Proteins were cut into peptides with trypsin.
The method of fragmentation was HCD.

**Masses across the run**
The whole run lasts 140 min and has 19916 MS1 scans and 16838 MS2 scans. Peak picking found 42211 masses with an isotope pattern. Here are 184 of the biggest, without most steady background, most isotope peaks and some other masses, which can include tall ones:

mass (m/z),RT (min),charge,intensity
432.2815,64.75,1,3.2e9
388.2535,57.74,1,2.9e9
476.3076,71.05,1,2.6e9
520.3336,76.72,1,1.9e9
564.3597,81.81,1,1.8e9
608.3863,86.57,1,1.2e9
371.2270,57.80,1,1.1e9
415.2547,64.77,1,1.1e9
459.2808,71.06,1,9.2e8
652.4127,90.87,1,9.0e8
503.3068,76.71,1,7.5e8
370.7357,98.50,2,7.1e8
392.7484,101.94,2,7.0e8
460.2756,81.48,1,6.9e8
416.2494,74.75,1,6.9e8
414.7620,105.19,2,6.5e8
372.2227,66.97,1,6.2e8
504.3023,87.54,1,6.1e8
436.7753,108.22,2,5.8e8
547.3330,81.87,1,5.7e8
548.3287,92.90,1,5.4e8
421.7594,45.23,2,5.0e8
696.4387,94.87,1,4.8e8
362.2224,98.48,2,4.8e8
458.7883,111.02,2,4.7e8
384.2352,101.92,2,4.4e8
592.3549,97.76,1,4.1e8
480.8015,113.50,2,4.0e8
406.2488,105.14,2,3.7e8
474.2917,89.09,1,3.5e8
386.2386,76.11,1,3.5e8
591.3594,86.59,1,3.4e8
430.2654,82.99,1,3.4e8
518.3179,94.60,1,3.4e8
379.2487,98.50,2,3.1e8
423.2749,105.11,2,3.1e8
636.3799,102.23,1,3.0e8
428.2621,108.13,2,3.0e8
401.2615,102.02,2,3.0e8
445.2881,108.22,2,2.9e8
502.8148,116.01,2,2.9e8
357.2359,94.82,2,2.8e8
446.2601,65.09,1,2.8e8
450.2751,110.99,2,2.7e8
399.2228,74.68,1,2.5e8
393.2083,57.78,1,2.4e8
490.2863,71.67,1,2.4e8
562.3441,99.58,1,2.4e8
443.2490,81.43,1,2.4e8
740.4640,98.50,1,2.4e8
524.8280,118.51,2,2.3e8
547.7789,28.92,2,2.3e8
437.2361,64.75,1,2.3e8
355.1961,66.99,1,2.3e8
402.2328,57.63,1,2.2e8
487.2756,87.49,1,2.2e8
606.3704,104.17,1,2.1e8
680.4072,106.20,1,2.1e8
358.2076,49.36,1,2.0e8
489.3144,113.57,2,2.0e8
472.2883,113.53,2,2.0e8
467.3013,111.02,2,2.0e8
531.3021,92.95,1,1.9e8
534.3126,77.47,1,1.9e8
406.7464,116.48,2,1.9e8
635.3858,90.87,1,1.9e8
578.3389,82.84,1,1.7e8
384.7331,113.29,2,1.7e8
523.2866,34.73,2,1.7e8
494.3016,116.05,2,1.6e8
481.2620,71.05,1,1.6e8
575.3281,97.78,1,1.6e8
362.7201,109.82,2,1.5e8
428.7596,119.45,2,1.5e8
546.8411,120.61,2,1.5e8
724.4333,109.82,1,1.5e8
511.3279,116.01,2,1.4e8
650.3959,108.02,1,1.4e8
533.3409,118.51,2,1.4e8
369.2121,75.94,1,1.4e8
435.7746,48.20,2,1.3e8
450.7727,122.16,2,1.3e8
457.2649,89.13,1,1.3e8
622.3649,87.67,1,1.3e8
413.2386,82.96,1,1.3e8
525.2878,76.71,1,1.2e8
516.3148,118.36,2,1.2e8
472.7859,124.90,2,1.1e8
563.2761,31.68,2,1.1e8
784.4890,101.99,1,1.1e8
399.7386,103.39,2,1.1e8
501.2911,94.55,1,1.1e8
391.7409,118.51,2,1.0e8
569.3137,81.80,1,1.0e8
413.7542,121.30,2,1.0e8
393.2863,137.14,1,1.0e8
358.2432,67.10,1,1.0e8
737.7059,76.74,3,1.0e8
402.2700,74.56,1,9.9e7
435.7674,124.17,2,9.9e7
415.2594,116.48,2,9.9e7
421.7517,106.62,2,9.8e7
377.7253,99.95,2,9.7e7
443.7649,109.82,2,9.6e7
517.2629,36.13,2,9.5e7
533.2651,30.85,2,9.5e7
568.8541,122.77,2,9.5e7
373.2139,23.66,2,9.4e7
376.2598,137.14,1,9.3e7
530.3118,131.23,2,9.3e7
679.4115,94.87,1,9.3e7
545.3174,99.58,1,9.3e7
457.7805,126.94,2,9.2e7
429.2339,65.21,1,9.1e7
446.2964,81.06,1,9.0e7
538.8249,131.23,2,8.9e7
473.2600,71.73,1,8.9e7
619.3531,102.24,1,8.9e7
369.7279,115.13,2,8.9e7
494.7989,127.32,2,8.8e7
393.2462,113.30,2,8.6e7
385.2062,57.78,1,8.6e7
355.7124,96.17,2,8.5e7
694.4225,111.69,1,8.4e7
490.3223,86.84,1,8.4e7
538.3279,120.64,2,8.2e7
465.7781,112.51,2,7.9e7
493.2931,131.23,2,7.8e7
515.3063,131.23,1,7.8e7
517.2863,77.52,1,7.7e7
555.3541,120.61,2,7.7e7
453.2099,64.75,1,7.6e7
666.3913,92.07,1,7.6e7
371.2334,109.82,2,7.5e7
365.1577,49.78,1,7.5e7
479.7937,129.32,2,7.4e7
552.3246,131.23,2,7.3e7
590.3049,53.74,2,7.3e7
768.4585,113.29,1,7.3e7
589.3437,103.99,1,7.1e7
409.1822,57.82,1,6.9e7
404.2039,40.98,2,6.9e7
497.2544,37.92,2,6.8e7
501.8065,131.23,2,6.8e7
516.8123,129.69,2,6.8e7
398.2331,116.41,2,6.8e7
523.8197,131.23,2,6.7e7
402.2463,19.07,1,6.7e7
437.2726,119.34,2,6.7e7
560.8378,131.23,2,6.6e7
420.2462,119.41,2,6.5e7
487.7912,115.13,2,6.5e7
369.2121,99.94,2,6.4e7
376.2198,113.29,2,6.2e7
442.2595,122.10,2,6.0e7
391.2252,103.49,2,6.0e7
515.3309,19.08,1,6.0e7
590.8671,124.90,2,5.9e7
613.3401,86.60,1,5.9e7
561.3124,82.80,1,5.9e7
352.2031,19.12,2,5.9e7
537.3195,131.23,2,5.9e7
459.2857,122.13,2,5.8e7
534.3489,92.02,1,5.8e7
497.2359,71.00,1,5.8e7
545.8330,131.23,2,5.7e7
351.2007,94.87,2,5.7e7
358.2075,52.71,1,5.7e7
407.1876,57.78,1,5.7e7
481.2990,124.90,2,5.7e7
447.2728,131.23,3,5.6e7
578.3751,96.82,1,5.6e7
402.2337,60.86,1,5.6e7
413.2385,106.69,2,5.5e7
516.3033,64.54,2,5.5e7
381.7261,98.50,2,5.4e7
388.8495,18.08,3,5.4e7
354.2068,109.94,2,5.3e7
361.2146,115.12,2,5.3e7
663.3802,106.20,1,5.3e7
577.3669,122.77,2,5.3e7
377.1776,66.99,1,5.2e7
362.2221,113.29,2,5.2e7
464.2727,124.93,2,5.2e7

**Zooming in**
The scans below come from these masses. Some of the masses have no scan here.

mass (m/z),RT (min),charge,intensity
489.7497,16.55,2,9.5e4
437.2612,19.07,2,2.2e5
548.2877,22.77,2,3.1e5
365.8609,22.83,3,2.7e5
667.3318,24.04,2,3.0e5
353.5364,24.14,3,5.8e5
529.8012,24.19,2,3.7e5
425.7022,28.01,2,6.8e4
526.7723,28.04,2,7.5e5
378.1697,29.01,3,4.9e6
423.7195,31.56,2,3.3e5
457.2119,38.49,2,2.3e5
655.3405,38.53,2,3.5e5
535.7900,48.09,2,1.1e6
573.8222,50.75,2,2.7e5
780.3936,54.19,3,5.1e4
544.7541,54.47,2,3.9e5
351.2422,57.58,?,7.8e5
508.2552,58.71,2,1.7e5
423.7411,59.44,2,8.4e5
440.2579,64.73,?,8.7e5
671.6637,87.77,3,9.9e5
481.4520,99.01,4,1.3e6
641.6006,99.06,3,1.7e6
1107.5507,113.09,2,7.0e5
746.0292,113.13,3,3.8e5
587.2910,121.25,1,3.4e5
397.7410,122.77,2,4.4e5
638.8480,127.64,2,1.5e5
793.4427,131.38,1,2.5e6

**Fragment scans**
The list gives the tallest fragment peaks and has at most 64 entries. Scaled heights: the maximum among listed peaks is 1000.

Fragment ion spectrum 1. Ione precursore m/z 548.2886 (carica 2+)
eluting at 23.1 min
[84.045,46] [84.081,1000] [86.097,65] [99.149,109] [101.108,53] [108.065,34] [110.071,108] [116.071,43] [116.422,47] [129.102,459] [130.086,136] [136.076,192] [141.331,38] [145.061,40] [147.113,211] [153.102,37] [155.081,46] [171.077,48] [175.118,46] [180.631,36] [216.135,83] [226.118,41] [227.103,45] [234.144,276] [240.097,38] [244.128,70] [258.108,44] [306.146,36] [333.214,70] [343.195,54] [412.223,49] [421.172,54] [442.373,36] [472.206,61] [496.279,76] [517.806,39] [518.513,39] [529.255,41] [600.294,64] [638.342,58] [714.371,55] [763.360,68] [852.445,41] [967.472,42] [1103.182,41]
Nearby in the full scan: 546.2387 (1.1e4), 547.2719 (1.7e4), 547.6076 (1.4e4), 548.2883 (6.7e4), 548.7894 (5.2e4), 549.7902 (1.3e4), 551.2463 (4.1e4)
Putative IDs: {"KDVDAAYVSK": "confident"}
Peak labels:
84.081: imm K-NH3
129.102: y1-H2O
234.144: y2
147.113: y1
136.076: imm Y
130.086: y1-NH3
216.135: a2
496.279: y4
244.128: b2
333.214: y3
763.360: b7
600.294: b6
638.342: y6
343.195: b3
421.172: internal-DAAY
101.108: a1
227.103: b2-NH3
258.108: internal-DAA
967.472: y9
852.445: y8
226.118: b2-H2O
529.255: b5
306.146: internal-AAY

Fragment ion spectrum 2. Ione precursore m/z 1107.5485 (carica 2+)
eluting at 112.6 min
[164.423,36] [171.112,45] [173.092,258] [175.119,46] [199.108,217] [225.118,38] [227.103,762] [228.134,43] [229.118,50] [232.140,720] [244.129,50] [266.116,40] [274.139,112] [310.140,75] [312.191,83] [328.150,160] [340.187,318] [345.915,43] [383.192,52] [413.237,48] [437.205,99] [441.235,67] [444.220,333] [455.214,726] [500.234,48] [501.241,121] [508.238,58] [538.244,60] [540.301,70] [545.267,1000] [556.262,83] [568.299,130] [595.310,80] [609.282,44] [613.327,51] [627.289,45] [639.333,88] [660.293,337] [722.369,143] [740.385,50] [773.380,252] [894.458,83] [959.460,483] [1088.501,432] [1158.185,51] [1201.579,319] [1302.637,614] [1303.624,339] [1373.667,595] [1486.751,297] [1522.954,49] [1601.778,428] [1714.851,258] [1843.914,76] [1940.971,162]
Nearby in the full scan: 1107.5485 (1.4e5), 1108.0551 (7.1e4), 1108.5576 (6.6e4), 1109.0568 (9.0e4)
Putative IDs: {"TATPEIDLATLEWIDTPDGR": "confident"}
Peak labels:
545.267: y5
227.103: internal-PE
455.214: internal-PEID
232.140: y2
1302.637: y11
1373.667: y12
959.460: y8
1088.501: y9
1601.778: y14
660.293: y6
444.220: y4
1201.579: y10
340.187: internal-PEI
1486.751: y13
1714.851: y15
173.092: b2
773.380: y7
199.108: internal-TP
1940.971: y17
328.150: internal-TPE
568.299: internal-PEIDL
274.139: b3
639.333: internal-PEIDLA
894.458: b9-H2O
595.310: b6-H2O
1843.914: y16
310.140: internal-TPE-H2O
441.235: internal-TPEI
613.327: b6
229.118: internal-ID
413.237: internal-IDLA
500.234: b5
175.119: y1
171.112: internal-TP-CO

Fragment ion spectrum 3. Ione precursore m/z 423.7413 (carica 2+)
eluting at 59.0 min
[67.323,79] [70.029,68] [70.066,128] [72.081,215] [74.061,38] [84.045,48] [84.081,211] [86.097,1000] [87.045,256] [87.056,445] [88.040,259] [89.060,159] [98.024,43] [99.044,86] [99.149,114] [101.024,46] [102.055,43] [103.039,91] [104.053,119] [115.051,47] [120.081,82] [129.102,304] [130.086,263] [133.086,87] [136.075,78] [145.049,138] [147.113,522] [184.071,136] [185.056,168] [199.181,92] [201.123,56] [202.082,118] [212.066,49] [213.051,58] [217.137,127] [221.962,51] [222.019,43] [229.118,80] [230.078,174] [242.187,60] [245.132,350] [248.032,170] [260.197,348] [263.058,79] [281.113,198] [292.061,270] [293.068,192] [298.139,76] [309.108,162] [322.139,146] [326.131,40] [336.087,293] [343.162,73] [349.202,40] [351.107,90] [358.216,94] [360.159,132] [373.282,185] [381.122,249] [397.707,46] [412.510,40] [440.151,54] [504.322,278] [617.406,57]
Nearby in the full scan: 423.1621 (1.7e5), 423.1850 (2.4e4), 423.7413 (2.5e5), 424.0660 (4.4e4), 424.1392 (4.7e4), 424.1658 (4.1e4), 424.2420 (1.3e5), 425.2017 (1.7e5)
Putative IDs: {"NDIMLIK": "confident"}
Peak labels:
86.097: imm L/I
147.113: y1
87.056: a1
260.197: y2
129.102: y1-H2O
504.322: y4
130.086: y1-NH3
88.040: imm D
84.081: imm K-NH3
373.282: y3
230.078: b2
360.159: internal-DIM
104.053: imm M
202.082: a2
358.216: internal-IML
343.162: b3
242.187: y2-H2O
213.051: b2-NH3
617.406: y5
212.066: b2-H2O
326.131: b3-NH3

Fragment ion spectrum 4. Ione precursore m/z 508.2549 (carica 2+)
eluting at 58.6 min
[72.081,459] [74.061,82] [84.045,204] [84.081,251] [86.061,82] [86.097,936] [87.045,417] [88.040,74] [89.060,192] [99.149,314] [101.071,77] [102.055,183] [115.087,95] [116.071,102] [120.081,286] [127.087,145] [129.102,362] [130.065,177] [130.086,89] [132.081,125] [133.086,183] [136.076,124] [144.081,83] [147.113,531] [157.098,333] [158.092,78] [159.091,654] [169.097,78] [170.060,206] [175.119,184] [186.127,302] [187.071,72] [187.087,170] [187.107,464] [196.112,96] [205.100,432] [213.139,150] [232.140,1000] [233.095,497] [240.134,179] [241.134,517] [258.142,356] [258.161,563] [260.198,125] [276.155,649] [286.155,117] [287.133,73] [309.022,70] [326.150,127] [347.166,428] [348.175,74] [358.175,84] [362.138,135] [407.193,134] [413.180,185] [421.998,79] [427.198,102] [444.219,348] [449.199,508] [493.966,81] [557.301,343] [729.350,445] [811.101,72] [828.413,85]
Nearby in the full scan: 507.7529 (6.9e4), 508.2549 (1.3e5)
Putative IDs: {"ERGEVPDGR picked at isotope +1": "confident"}
Peak labels:
232.140: y2
72.081: imm V
729.350: y7
347.166: y3
444.219: y4
84.045: imm E-H2O
175.119: y1
102.055: a1
326.150: b3-NH3
286.155: b2
427.198: y4-NH3
158.092: y1-NH3
88.040: imm D

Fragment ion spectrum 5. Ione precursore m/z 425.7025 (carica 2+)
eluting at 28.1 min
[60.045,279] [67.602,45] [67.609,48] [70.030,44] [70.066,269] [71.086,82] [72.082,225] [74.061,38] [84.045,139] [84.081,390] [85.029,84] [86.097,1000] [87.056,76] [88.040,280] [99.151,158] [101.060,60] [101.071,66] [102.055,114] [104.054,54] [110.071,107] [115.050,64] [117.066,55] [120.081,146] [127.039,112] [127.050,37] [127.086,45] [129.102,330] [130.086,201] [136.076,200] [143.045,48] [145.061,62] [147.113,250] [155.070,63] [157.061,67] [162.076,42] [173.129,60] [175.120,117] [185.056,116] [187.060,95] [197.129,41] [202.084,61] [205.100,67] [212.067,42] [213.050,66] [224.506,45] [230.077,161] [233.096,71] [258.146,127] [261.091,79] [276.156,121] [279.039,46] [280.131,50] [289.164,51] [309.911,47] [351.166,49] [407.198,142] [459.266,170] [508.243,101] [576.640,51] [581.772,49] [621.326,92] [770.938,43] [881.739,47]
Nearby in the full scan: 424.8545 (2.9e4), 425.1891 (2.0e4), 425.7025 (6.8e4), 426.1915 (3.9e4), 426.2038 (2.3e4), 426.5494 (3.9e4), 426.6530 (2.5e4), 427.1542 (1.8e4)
Putative IDs: {"DNLTMEK": "confident"}
Peak labels:
86.097: imm L/I
84.081: imm K-NH3
129.102: y1-H2O
88.040: a1
147.113: y1
130.086: y1-NH3
230.077: b2
407.198: y3
84.045: imm E-H2O
258.146: y2-H2O
276.156: y2
102.055: imm E
508.243: y4
621.326: y5
87.056: imm N
213.050: b2-NH3
202.084: a2
104.054: imm M
212.067: b2-H2O
74.061: imm T

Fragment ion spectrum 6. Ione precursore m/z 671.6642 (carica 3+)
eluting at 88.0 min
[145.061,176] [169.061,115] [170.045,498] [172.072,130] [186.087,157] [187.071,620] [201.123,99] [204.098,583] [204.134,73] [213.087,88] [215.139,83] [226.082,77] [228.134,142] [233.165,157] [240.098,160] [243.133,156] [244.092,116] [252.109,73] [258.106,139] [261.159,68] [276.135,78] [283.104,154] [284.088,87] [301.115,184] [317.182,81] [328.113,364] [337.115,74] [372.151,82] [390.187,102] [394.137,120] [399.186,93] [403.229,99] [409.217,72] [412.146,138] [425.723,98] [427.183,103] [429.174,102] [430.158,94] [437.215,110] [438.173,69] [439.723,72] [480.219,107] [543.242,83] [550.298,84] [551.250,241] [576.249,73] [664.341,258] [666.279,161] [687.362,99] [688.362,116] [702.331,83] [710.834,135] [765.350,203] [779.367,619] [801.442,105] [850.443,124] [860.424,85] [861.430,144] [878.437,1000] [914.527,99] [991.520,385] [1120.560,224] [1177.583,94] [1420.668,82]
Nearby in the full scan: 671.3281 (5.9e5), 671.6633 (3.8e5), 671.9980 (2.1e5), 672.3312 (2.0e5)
Putative IDs: unassigned

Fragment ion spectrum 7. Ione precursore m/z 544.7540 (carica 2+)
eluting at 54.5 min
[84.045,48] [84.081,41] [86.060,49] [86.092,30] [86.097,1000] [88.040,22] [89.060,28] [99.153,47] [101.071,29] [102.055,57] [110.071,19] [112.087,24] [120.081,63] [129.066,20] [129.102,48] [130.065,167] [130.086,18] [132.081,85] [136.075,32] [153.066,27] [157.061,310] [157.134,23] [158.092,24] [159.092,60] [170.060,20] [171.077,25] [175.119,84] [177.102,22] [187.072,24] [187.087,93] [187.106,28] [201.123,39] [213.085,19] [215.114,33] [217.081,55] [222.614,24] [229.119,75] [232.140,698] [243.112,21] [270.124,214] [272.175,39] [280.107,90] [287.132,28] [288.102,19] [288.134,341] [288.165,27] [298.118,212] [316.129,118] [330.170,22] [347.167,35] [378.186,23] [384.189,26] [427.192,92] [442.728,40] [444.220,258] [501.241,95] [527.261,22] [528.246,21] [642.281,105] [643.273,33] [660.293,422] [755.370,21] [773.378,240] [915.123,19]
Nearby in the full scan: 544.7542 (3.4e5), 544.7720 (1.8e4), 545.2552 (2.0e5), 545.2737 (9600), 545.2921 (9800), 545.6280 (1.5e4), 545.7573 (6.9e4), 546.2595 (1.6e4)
Against scan 2, this peptide measures about 1125.59 Da lighter. Recurring here: that scan's y1, y2, y4, y6 and y7.
Putative IDs: {"EWIDTPDGR": "confident"}
Peak labels:
86.097: imm L/I
232.140: y2
660.293: y6
288.134: a2
444.220: y4
773.378: y7
298.118: b2-H2O
316.129: b2
642.281: y6-H2O
427.192: y4-NH3
175.119: y1
229.119: internal-ID
159.092: imm W
102.055: a1
217.081: internal-DT
84.045: imm E-H2O
201.123: internal-ID-CO
347.167: y3
215.114: y2-NH3
643.273: y6-NH3
158.092: y1-NH3
112.087: imm R-NH3
222.614: y4++
378.186: y7-H2O++
527.261: y5-H2O
88.040: imm D
755.370: y7-H2O
528.246: y5-NH3
213.085: internal-PD

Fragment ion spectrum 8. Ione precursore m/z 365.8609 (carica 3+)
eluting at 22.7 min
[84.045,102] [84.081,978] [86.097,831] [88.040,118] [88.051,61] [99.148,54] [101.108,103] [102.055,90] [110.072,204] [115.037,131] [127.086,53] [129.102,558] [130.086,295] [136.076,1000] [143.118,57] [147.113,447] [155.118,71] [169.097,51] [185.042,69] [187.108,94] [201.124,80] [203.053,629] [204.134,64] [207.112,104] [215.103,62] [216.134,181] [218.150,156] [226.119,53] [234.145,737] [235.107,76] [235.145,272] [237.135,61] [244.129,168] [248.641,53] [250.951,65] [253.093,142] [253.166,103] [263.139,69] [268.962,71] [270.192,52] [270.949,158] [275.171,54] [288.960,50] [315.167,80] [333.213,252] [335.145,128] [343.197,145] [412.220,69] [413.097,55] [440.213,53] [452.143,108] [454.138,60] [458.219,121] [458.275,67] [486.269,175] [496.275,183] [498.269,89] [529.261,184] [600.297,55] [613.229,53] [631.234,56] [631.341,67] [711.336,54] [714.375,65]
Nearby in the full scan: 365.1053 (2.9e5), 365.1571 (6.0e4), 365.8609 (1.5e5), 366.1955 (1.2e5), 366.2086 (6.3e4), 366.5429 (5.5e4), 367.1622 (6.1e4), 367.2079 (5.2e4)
Same neutral mass as scan 1, at another charge and at about the same time. The peaks in common include that scan's b2, b3, b5, b6, y1, y2, y3 and y4.
Putative IDs: {"KDVDAAYVSK": "confident"}
Peak labels:
136.076: imm Y
84.081: imm K-NH3
234.145: y2
129.102: y1-H2O
147.113: y1
130.086: y1-NH3
333.213: y3
529.261: b5
496.275: y4
216.134: a2
244.129: b2
343.197: b3
458.219: b4
88.040: imm D
101.108: a1
600.297: b6
248.641: y4++
226.119: b2-H2O
440.213: b4-H2O

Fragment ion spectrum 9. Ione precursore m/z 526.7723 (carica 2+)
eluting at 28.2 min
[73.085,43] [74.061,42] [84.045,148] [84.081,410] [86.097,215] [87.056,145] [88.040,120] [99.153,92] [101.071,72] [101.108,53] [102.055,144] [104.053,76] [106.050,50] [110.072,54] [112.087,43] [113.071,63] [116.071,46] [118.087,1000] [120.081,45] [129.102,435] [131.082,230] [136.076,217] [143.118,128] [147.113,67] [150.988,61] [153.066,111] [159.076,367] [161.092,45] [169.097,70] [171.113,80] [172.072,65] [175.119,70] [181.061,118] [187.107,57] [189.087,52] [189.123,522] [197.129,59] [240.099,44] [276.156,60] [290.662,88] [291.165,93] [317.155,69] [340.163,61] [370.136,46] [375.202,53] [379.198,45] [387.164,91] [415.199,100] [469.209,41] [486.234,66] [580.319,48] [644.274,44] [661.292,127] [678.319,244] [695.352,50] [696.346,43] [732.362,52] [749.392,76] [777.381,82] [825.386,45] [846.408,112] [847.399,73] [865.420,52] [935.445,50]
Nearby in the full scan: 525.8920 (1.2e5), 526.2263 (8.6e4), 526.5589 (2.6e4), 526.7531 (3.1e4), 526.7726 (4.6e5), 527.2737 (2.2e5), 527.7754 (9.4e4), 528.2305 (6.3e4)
Putative IDs: {"KYSQGNVSAV": "confident"}
Peak labels:
118.087: y1
189.123: y2
84.081: imm K-NH3
678.319: b6
136.076: imm Y
84.045: imm Q-NH3
87.056: imm N
661.292: b6-NH3
846.408: b8-H2O
387.164: internal-SQGN
777.381: b7
171.113: y2-H2O
749.392: a7
847.399: b8-NH3
101.071: imm Q
276.156: y3
101.108: a1
935.445: b9
379.198: b3

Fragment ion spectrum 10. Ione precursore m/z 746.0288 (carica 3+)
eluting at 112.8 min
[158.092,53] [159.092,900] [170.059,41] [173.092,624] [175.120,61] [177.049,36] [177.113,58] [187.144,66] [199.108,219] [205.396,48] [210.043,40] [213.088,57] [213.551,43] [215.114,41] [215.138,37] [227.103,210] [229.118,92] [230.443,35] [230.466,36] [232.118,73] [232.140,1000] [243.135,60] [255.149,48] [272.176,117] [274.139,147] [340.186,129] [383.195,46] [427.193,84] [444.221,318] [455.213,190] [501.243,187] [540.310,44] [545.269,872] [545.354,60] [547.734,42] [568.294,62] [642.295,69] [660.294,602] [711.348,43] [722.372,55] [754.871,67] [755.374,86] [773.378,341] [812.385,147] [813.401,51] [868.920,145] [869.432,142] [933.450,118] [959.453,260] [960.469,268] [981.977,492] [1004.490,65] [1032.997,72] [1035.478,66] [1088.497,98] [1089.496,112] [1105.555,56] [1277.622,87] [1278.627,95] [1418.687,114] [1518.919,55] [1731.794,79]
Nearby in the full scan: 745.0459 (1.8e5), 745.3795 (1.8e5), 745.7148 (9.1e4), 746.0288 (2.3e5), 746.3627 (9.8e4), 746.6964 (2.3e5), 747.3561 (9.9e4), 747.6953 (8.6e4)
Against scan 2, this peptide measures about 21.98 Da heavier. The peaks in common include that scan's y1, y2, y4, y5, y6, y7, y8 and y9.
Putative IDs: {"TATPEIDLATLEWIDTPDGR + a sodium ion in place of a proton (+21.982 Da) (site open)": "probable"}
Peak labels:
232.140: y2
159.092: imm W
545.269: y5
173.092: b2
660.294: y6
981.977: y17++
773.378: y7
444.221: y4
959.453: y8
199.108: internal-TP
227.103: internal-PE
812.385: y14++
274.139: b3
868.920: y15++
340.186: internal-PEI
933.450: y16++
1089.496: y9 iso1
1088.497: y9
1278.627: b12 iso1
229.118: internal-ID
1277.622: b12
755.374: y7-H2O
427.193: y4-NH3
187.144: internal-TL-CO
175.120: y1
243.135: internal-EI
213.088: internal-PD
158.092: y1-NH3
215.114: y2-NH3
215.138: internal-TL

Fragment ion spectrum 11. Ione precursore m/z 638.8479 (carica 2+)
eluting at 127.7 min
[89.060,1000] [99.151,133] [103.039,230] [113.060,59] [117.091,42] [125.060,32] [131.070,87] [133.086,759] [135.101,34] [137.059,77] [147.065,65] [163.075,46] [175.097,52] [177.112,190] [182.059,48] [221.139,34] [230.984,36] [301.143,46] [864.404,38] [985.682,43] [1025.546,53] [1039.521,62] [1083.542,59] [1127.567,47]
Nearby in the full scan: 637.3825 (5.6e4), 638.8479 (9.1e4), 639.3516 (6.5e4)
Putative IDs: unidentified

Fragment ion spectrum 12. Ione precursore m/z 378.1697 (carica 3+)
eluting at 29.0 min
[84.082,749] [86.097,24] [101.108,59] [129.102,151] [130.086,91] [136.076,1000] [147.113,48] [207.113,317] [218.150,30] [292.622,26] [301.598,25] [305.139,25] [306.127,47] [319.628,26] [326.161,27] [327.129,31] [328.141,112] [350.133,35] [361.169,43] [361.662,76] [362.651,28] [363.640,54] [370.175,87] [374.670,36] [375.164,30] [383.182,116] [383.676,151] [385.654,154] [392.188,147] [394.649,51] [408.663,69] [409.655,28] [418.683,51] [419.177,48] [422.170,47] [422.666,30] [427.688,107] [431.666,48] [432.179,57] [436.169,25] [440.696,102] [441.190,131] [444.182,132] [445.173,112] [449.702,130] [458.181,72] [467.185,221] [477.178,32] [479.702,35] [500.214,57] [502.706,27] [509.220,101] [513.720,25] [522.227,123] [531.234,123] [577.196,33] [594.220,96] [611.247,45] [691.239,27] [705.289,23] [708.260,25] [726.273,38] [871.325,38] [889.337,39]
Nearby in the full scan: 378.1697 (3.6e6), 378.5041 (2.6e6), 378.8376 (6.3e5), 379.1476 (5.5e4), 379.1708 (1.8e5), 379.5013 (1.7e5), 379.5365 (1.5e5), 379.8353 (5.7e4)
Putative IDs: unknown

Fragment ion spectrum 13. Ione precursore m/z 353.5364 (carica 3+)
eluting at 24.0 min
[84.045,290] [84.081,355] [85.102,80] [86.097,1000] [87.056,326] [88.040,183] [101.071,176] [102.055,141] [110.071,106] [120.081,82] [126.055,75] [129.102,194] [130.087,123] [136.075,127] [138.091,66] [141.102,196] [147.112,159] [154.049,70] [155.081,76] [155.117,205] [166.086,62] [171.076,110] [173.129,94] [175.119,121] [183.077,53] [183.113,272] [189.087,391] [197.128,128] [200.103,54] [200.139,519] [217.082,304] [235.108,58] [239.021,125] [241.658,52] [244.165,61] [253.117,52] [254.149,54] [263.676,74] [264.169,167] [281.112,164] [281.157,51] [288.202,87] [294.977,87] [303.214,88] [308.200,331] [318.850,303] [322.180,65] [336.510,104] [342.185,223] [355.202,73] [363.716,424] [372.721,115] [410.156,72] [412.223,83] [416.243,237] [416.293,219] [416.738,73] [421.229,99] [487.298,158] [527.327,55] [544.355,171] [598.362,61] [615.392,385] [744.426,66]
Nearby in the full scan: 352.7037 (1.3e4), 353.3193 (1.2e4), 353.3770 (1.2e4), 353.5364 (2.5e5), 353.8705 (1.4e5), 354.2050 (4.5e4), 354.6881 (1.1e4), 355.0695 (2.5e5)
Putative IDs: {"NLSEAQLRK": "confident"}
Peak labels:
86.097: imm L/I
200.139: a2
363.716: y6-H2O++
189.087: internal-SE-CO
615.392: y5
84.081: imm K-NH3
308.200: y5++
87.056: a1
217.082: internal-SE
84.045: imm E-H2O
416.293: y3
129.102: y1-H2O
101.071: imm Q
544.355: y4
264.169: y4-NH3++
147.112: y1
102.055: imm E
130.087: y1-NH3
372.721: y6++
303.214: y2
744.426: y6
598.362: y5-NH3
527.327: y4-NH3
200.103: internal-AQ

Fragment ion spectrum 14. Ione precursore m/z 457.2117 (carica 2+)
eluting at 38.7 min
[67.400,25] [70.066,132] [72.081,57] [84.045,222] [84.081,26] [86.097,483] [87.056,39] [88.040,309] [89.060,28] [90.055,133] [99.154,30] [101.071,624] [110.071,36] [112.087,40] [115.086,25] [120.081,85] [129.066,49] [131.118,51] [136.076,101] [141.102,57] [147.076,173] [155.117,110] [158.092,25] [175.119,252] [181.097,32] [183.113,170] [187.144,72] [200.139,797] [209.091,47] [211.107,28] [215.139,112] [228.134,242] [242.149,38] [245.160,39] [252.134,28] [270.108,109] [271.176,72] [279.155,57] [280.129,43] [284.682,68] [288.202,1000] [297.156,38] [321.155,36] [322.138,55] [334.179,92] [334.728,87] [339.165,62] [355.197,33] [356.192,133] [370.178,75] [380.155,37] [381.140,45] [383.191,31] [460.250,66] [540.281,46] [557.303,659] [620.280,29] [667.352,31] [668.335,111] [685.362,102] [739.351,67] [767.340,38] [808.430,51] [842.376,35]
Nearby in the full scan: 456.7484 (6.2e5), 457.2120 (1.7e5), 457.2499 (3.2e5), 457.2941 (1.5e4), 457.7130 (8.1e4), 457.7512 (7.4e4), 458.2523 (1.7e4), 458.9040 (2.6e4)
Putative IDs: {"AGYRDGFGA": "likely"}
Peak labels:
101.071: a2
88.040: imm D
147.076: y2
90.055: y1
136.076: imm Y
120.081: imm F
739.351: a7
129.066: b2
112.087: imm R-NH3
767.340: b7
842.376: y8
620.280: b6

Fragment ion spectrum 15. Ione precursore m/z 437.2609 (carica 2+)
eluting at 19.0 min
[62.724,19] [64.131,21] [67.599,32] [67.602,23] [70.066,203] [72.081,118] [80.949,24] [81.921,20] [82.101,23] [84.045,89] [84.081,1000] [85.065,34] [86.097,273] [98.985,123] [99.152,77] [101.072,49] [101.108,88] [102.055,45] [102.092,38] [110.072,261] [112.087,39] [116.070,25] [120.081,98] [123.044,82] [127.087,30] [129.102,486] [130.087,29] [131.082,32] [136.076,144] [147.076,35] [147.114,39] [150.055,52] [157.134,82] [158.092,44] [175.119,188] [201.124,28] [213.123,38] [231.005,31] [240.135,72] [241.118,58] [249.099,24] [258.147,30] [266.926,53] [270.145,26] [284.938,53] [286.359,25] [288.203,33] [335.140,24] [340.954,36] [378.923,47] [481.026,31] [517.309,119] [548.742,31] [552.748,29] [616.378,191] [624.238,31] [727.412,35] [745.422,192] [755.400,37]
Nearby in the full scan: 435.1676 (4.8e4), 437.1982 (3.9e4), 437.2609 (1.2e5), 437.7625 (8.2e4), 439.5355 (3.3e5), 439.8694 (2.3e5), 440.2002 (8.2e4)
Putative IDs: {"KEVTQLR": "confident"}
Peak labels:
84.081: imm K-NH3
86.097: imm L/I
745.422: y6
616.378: y5
175.119: y1
517.309: y4
72.081: imm V
84.045: imm E-H2O
101.108: a1
240.135: b2-H2O
241.118: b2-NH3
101.072: imm Q
102.055: imm E
158.092: y1-NH3
112.087: imm R-NH3
727.412: y6-H2O
288.203: y2
258.147: b2

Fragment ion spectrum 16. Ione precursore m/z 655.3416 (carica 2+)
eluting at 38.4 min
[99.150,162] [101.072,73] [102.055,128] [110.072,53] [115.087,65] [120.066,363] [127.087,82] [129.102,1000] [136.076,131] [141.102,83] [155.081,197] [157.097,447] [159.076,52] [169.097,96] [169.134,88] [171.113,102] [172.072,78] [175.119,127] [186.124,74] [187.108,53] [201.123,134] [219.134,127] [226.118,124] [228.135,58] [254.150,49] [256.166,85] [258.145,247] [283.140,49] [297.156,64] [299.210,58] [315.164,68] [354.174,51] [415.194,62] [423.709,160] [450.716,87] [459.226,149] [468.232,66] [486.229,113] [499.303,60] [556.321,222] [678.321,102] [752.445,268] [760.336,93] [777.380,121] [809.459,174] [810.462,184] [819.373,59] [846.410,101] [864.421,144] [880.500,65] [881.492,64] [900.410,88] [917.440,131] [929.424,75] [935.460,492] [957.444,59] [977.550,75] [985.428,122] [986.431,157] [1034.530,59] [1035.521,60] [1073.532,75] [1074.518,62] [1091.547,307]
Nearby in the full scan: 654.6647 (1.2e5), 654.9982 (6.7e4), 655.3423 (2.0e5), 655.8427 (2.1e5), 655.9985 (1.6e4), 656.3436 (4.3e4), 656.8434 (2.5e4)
Relative to scan 9, the neutral mass is about 257.14 Da heavier. The peaks in common include scan 9's b6 and b9. Shifted by that mass: that scan's b7 to 1034.530 (b10 here).
Putative IDs: {"KYSQGNVSAVGVT": "confident"}
Peak labels:
935.460: b9
120.066: y1
1091.547: b11
258.145: y3-H2O
423.709: b8-H2O++
459.226: b9-H2O++
864.421: b8
201.123: y2-H2O
136.076: imm Y
917.440: b9-H2O
102.055: y1-H2O
219.134: y2
678.321: b6
846.410: b8-H2O
256.166: internal-VGV
1073.532: b11-H2O
101.072: imm Q
315.164: internal-SAVG
468.232: b9++
1074.518: b11-NH3
1034.530: b10
228.135: internal-AVG

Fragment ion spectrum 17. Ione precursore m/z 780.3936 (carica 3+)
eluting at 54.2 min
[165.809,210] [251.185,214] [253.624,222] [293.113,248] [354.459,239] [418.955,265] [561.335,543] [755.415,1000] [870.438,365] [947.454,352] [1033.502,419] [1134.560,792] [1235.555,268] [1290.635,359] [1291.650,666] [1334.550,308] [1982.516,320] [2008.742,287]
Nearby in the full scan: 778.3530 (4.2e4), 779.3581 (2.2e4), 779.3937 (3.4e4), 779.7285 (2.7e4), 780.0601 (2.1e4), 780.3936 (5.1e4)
Putative IDs: {"KYSQGN(deam)VTAVGVTYDGHTALTR": "likely", "KYSQ(deam)GNVTAVGVTYDGHTALTR": "unlikely", "KYSQGNVTAVGVTYDGHTALTR picked at isotope +1": "unlikely"}
The 1 Da shift has two readings: isotope or deamidation.
Peak labels for the first candidate:
755.415: y7
1134.560: y10
561.335: y5
1033.502: y9
870.438: y8
1290.635: y12

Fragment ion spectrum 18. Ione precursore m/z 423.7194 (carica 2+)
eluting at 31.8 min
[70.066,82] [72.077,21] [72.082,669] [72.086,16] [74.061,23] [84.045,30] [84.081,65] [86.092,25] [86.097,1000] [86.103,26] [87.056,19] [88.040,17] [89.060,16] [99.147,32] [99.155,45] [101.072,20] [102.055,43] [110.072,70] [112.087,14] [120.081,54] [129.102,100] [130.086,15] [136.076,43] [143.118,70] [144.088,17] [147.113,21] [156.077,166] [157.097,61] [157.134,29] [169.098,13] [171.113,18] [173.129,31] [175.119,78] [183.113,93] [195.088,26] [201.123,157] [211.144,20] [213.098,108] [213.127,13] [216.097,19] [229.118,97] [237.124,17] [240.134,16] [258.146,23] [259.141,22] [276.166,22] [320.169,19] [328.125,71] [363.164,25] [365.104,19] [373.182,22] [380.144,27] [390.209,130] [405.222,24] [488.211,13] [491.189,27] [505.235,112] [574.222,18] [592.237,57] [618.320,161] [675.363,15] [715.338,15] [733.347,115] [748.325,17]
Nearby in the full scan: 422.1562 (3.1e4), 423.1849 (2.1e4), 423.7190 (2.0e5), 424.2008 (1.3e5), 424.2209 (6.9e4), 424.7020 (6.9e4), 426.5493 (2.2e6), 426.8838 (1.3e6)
Putative IDs: {"LDIDNTR": "probable", "LDLDNTR": "unlikely"}
The sequence fits with Ile and with Leu.
Peak labels for the first candidate:
86.097: imm L/I
618.320: y5
201.123: a2
390.209: y3
733.347: y6
505.235: y4
229.118: b2
175.119: y1
74.061: imm T
276.166: y2
259.141: y2-NH3
373.182: y3-NH3
216.097: internal-NT
87.056: imm N
88.040: imm D
715.338: y6-H2O
112.087: imm R-NH3
488.211: y4-NH3

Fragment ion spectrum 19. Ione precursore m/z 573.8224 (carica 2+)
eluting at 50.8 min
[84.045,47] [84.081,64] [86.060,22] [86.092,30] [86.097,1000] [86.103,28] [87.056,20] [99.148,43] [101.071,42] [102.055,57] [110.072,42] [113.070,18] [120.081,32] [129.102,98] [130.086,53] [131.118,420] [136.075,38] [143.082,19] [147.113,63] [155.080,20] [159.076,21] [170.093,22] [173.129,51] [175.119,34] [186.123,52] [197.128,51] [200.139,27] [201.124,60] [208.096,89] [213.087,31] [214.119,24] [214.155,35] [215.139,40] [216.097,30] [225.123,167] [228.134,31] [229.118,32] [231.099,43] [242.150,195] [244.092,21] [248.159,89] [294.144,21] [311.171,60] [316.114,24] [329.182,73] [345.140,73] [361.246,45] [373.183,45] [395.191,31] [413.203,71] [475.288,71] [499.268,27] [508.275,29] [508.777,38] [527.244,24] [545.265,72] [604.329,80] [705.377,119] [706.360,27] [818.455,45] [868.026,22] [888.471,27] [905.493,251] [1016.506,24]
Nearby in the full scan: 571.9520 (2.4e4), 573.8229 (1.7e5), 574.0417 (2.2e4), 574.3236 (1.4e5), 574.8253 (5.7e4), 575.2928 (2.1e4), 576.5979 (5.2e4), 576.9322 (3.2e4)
Putative IDs: {"LQSLTENLTK": "confident"}
Peak labels:
86.097: imm L/I
905.493: y8
242.150: b2
225.123: b2-NH3
705.377: y6
129.102: y1-H2O
248.159: y2
604.329: y5
345.140: internal-TEN
329.182: b3
475.288: y4
84.081: imm K-NH3
147.113: y1
311.171: b3-H2O
201.124: internal-SL
102.055: imm E
130.086: y1-NH3
197.128: internal-LT-H2O
173.129: internal-SL-CO
84.045: imm E-H2O
818.455: y7
361.246: y3
231.099: internal-TE
101.071: imm Q
215.139: internal-LT
214.155: a2
228.134: internal-NL
213.087: internal-TE-H2O
216.097: internal-QS
508.275: y9-H2O++
888.471: y8-NH3
200.139: internal-NL-CO
244.092: internal-EN
87.056: imm N

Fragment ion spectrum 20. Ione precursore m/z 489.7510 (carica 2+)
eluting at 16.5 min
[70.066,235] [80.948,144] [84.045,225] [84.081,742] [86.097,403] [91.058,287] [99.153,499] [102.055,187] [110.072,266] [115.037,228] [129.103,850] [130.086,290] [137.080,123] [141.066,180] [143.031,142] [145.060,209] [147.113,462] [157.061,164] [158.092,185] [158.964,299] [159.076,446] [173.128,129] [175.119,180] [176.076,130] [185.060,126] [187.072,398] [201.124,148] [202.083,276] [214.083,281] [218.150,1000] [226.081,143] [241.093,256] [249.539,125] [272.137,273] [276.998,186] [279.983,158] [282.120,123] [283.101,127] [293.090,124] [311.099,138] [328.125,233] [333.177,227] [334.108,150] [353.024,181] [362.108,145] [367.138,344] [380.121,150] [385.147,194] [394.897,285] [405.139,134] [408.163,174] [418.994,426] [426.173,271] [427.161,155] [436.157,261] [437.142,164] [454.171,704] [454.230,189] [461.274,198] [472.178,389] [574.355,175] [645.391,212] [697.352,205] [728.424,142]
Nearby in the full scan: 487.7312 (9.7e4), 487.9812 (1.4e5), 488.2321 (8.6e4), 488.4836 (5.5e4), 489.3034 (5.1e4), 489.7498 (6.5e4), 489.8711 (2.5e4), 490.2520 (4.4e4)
Putative IDs: {"GEM(ox)ALKDAK": "confident"}
Peak labels:
218.150: y2
129.103: y1-H2O
84.081: imm K-NH3
147.113: y1
159.076: a2
86.097: imm L/I
187.072: b2
130.086: y1-NH3
333.177: y3
84.045: imm E-H2O
645.391: y6
697.352: b7-CH4SO
461.274: y4
454.230: b5-CH4SO
102.055: imm E
574.355: y5
334.108: b3
201.124: y2-NH3
405.139: b4

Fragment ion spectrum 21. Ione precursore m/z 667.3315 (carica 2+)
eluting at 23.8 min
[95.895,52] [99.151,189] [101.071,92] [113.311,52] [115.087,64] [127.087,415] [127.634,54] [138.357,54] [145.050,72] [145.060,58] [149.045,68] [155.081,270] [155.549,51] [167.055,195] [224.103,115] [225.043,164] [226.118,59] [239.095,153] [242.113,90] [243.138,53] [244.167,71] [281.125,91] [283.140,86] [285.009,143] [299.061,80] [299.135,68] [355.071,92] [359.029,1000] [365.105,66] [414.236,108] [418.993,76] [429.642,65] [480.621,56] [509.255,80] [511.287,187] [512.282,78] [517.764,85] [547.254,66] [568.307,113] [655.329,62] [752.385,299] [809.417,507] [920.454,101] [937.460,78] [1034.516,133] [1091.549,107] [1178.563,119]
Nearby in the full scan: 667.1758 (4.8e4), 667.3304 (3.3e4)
Putative IDs: unassigned

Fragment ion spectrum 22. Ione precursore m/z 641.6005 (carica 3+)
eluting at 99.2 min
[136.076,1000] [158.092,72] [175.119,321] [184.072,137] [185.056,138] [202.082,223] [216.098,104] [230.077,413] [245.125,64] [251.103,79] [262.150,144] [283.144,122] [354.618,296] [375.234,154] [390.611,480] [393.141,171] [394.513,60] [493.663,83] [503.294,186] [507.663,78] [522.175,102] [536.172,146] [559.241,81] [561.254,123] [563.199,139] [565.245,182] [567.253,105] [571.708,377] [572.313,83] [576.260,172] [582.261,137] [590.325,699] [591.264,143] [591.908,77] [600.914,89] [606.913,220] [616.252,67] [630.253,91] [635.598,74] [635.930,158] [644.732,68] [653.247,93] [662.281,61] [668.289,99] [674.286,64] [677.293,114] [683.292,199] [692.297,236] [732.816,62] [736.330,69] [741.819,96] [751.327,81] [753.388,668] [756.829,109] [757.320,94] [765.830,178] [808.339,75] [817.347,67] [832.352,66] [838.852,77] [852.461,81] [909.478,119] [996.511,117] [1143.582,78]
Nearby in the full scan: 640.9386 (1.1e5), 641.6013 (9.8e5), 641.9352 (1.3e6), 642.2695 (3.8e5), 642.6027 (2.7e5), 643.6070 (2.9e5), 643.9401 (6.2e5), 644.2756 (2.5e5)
Putative IDs: {"NDYFSDFSGVYSQISR and a calcium ion in place of two protons (+37.947 Da), position not fixed by the fragments": "probable"}
Peak labels:
136.076: imm Y
590.325: y5
753.388: y6
230.077: b2
175.119: y1
692.297: y12++
202.082: a2
683.292: y12-H2O++
503.294: y4
565.245: y14+++
765.830: y13++
393.141: b3
635.930: precursor-NH3+++
375.234: y3
262.150: y2
909.478: y8
996.511: y9
756.829: y13-H2O++
216.098: internal-SQ
757.320: y13-NH3++
572.313: y5-H2O
852.461: y7
251.103: internal-YS
1143.582: y10
838.852: y14-NH3++
635.598: precursor-H2O+++
158.092: y1-NH3
245.125: y2-NH3

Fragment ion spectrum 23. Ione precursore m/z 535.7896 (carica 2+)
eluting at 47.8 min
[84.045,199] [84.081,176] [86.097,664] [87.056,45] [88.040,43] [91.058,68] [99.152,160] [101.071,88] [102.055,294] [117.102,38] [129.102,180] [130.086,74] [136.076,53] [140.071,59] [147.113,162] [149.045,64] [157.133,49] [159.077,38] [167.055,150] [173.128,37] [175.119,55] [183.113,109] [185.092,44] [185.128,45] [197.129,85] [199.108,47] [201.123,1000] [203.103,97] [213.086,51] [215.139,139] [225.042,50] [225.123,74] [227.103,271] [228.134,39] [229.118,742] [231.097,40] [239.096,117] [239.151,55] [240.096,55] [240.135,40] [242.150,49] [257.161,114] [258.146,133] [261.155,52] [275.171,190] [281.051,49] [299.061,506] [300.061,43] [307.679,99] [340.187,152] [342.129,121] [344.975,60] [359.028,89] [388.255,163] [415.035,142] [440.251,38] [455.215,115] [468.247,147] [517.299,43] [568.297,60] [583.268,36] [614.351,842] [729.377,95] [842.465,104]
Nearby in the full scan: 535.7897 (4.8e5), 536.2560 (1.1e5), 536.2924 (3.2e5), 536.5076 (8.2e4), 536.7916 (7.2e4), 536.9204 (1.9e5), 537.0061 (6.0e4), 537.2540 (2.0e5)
Putative IDs: {"LDIDPEIQK": "confident"}
Peak labels:
201.123: a2
614.351: y5
229.118: b2
86.097: imm L/I
102.055: imm E
227.103: internal-PE
84.045: imm E-H2O
275.171: y2
129.102: y1-H2O
84.081: imm K-NH3
388.255: y3
147.113: y1
340.187: internal-PEI
468.247: internal-PEIQ
258.146: y2-NH3
342.129: internal-DPE
455.215: internal-IDPE
257.161: y2-H2O
842.465: y7
307.679: y5++
729.377: y6
101.071: imm Q
130.086: y1-NH3
213.086: internal-DP
242.150: internal-IQ
199.108: internal-PE-CO
185.092: internal-DP-CO
88.040: imm D
517.299: y4

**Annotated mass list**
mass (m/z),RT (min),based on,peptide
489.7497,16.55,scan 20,GEM(ox)ALKDAK
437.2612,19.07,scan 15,KEVTQLR
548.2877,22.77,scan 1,KDVDAAYVSK
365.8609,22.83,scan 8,KDVDAAYVSK
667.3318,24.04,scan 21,unlabelled
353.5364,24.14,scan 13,NLSEAQLRK
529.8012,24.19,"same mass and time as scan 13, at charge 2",NLSEAQLRK
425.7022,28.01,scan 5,DNLTMEK
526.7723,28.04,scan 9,KYSQGNVSAV
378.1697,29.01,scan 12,unlabelled
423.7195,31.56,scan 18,LDIDNTR
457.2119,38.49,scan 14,AGYRDGFGA (uncertain)
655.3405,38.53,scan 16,KYSQGNVSAVGVT
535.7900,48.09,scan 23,LDIDPEIQK
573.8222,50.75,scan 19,LQSLTENLTK
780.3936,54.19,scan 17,KYSQGN(deam)VTAVGVTYDGHTALTR (uncertain)
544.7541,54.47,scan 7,EWIDTPDGR
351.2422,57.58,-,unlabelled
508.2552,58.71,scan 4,ERGEVPDGR picked at isotope +1
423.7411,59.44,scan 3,NDIMLIK
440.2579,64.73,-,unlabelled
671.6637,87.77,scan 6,unlabelled
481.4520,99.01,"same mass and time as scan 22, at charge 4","NDYFSDFSGVYSQISR and a calcium ion in place of two protons (+37.947 Da), position not fixed by the fragments"
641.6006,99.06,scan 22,NDYFSDFSGVYSQISR with a calcium ion in place of two protons (+37.947 Da) (unlocalised)
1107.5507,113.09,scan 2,TATPEIDLATLEWIDTPDGR
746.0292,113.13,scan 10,"TATPEIDLATLEWIDTPDGR, carrying a sodium ion in place of a proton (+21.982 Da) at an undetermined site"
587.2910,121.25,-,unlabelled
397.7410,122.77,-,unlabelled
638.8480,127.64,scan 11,unlabelled
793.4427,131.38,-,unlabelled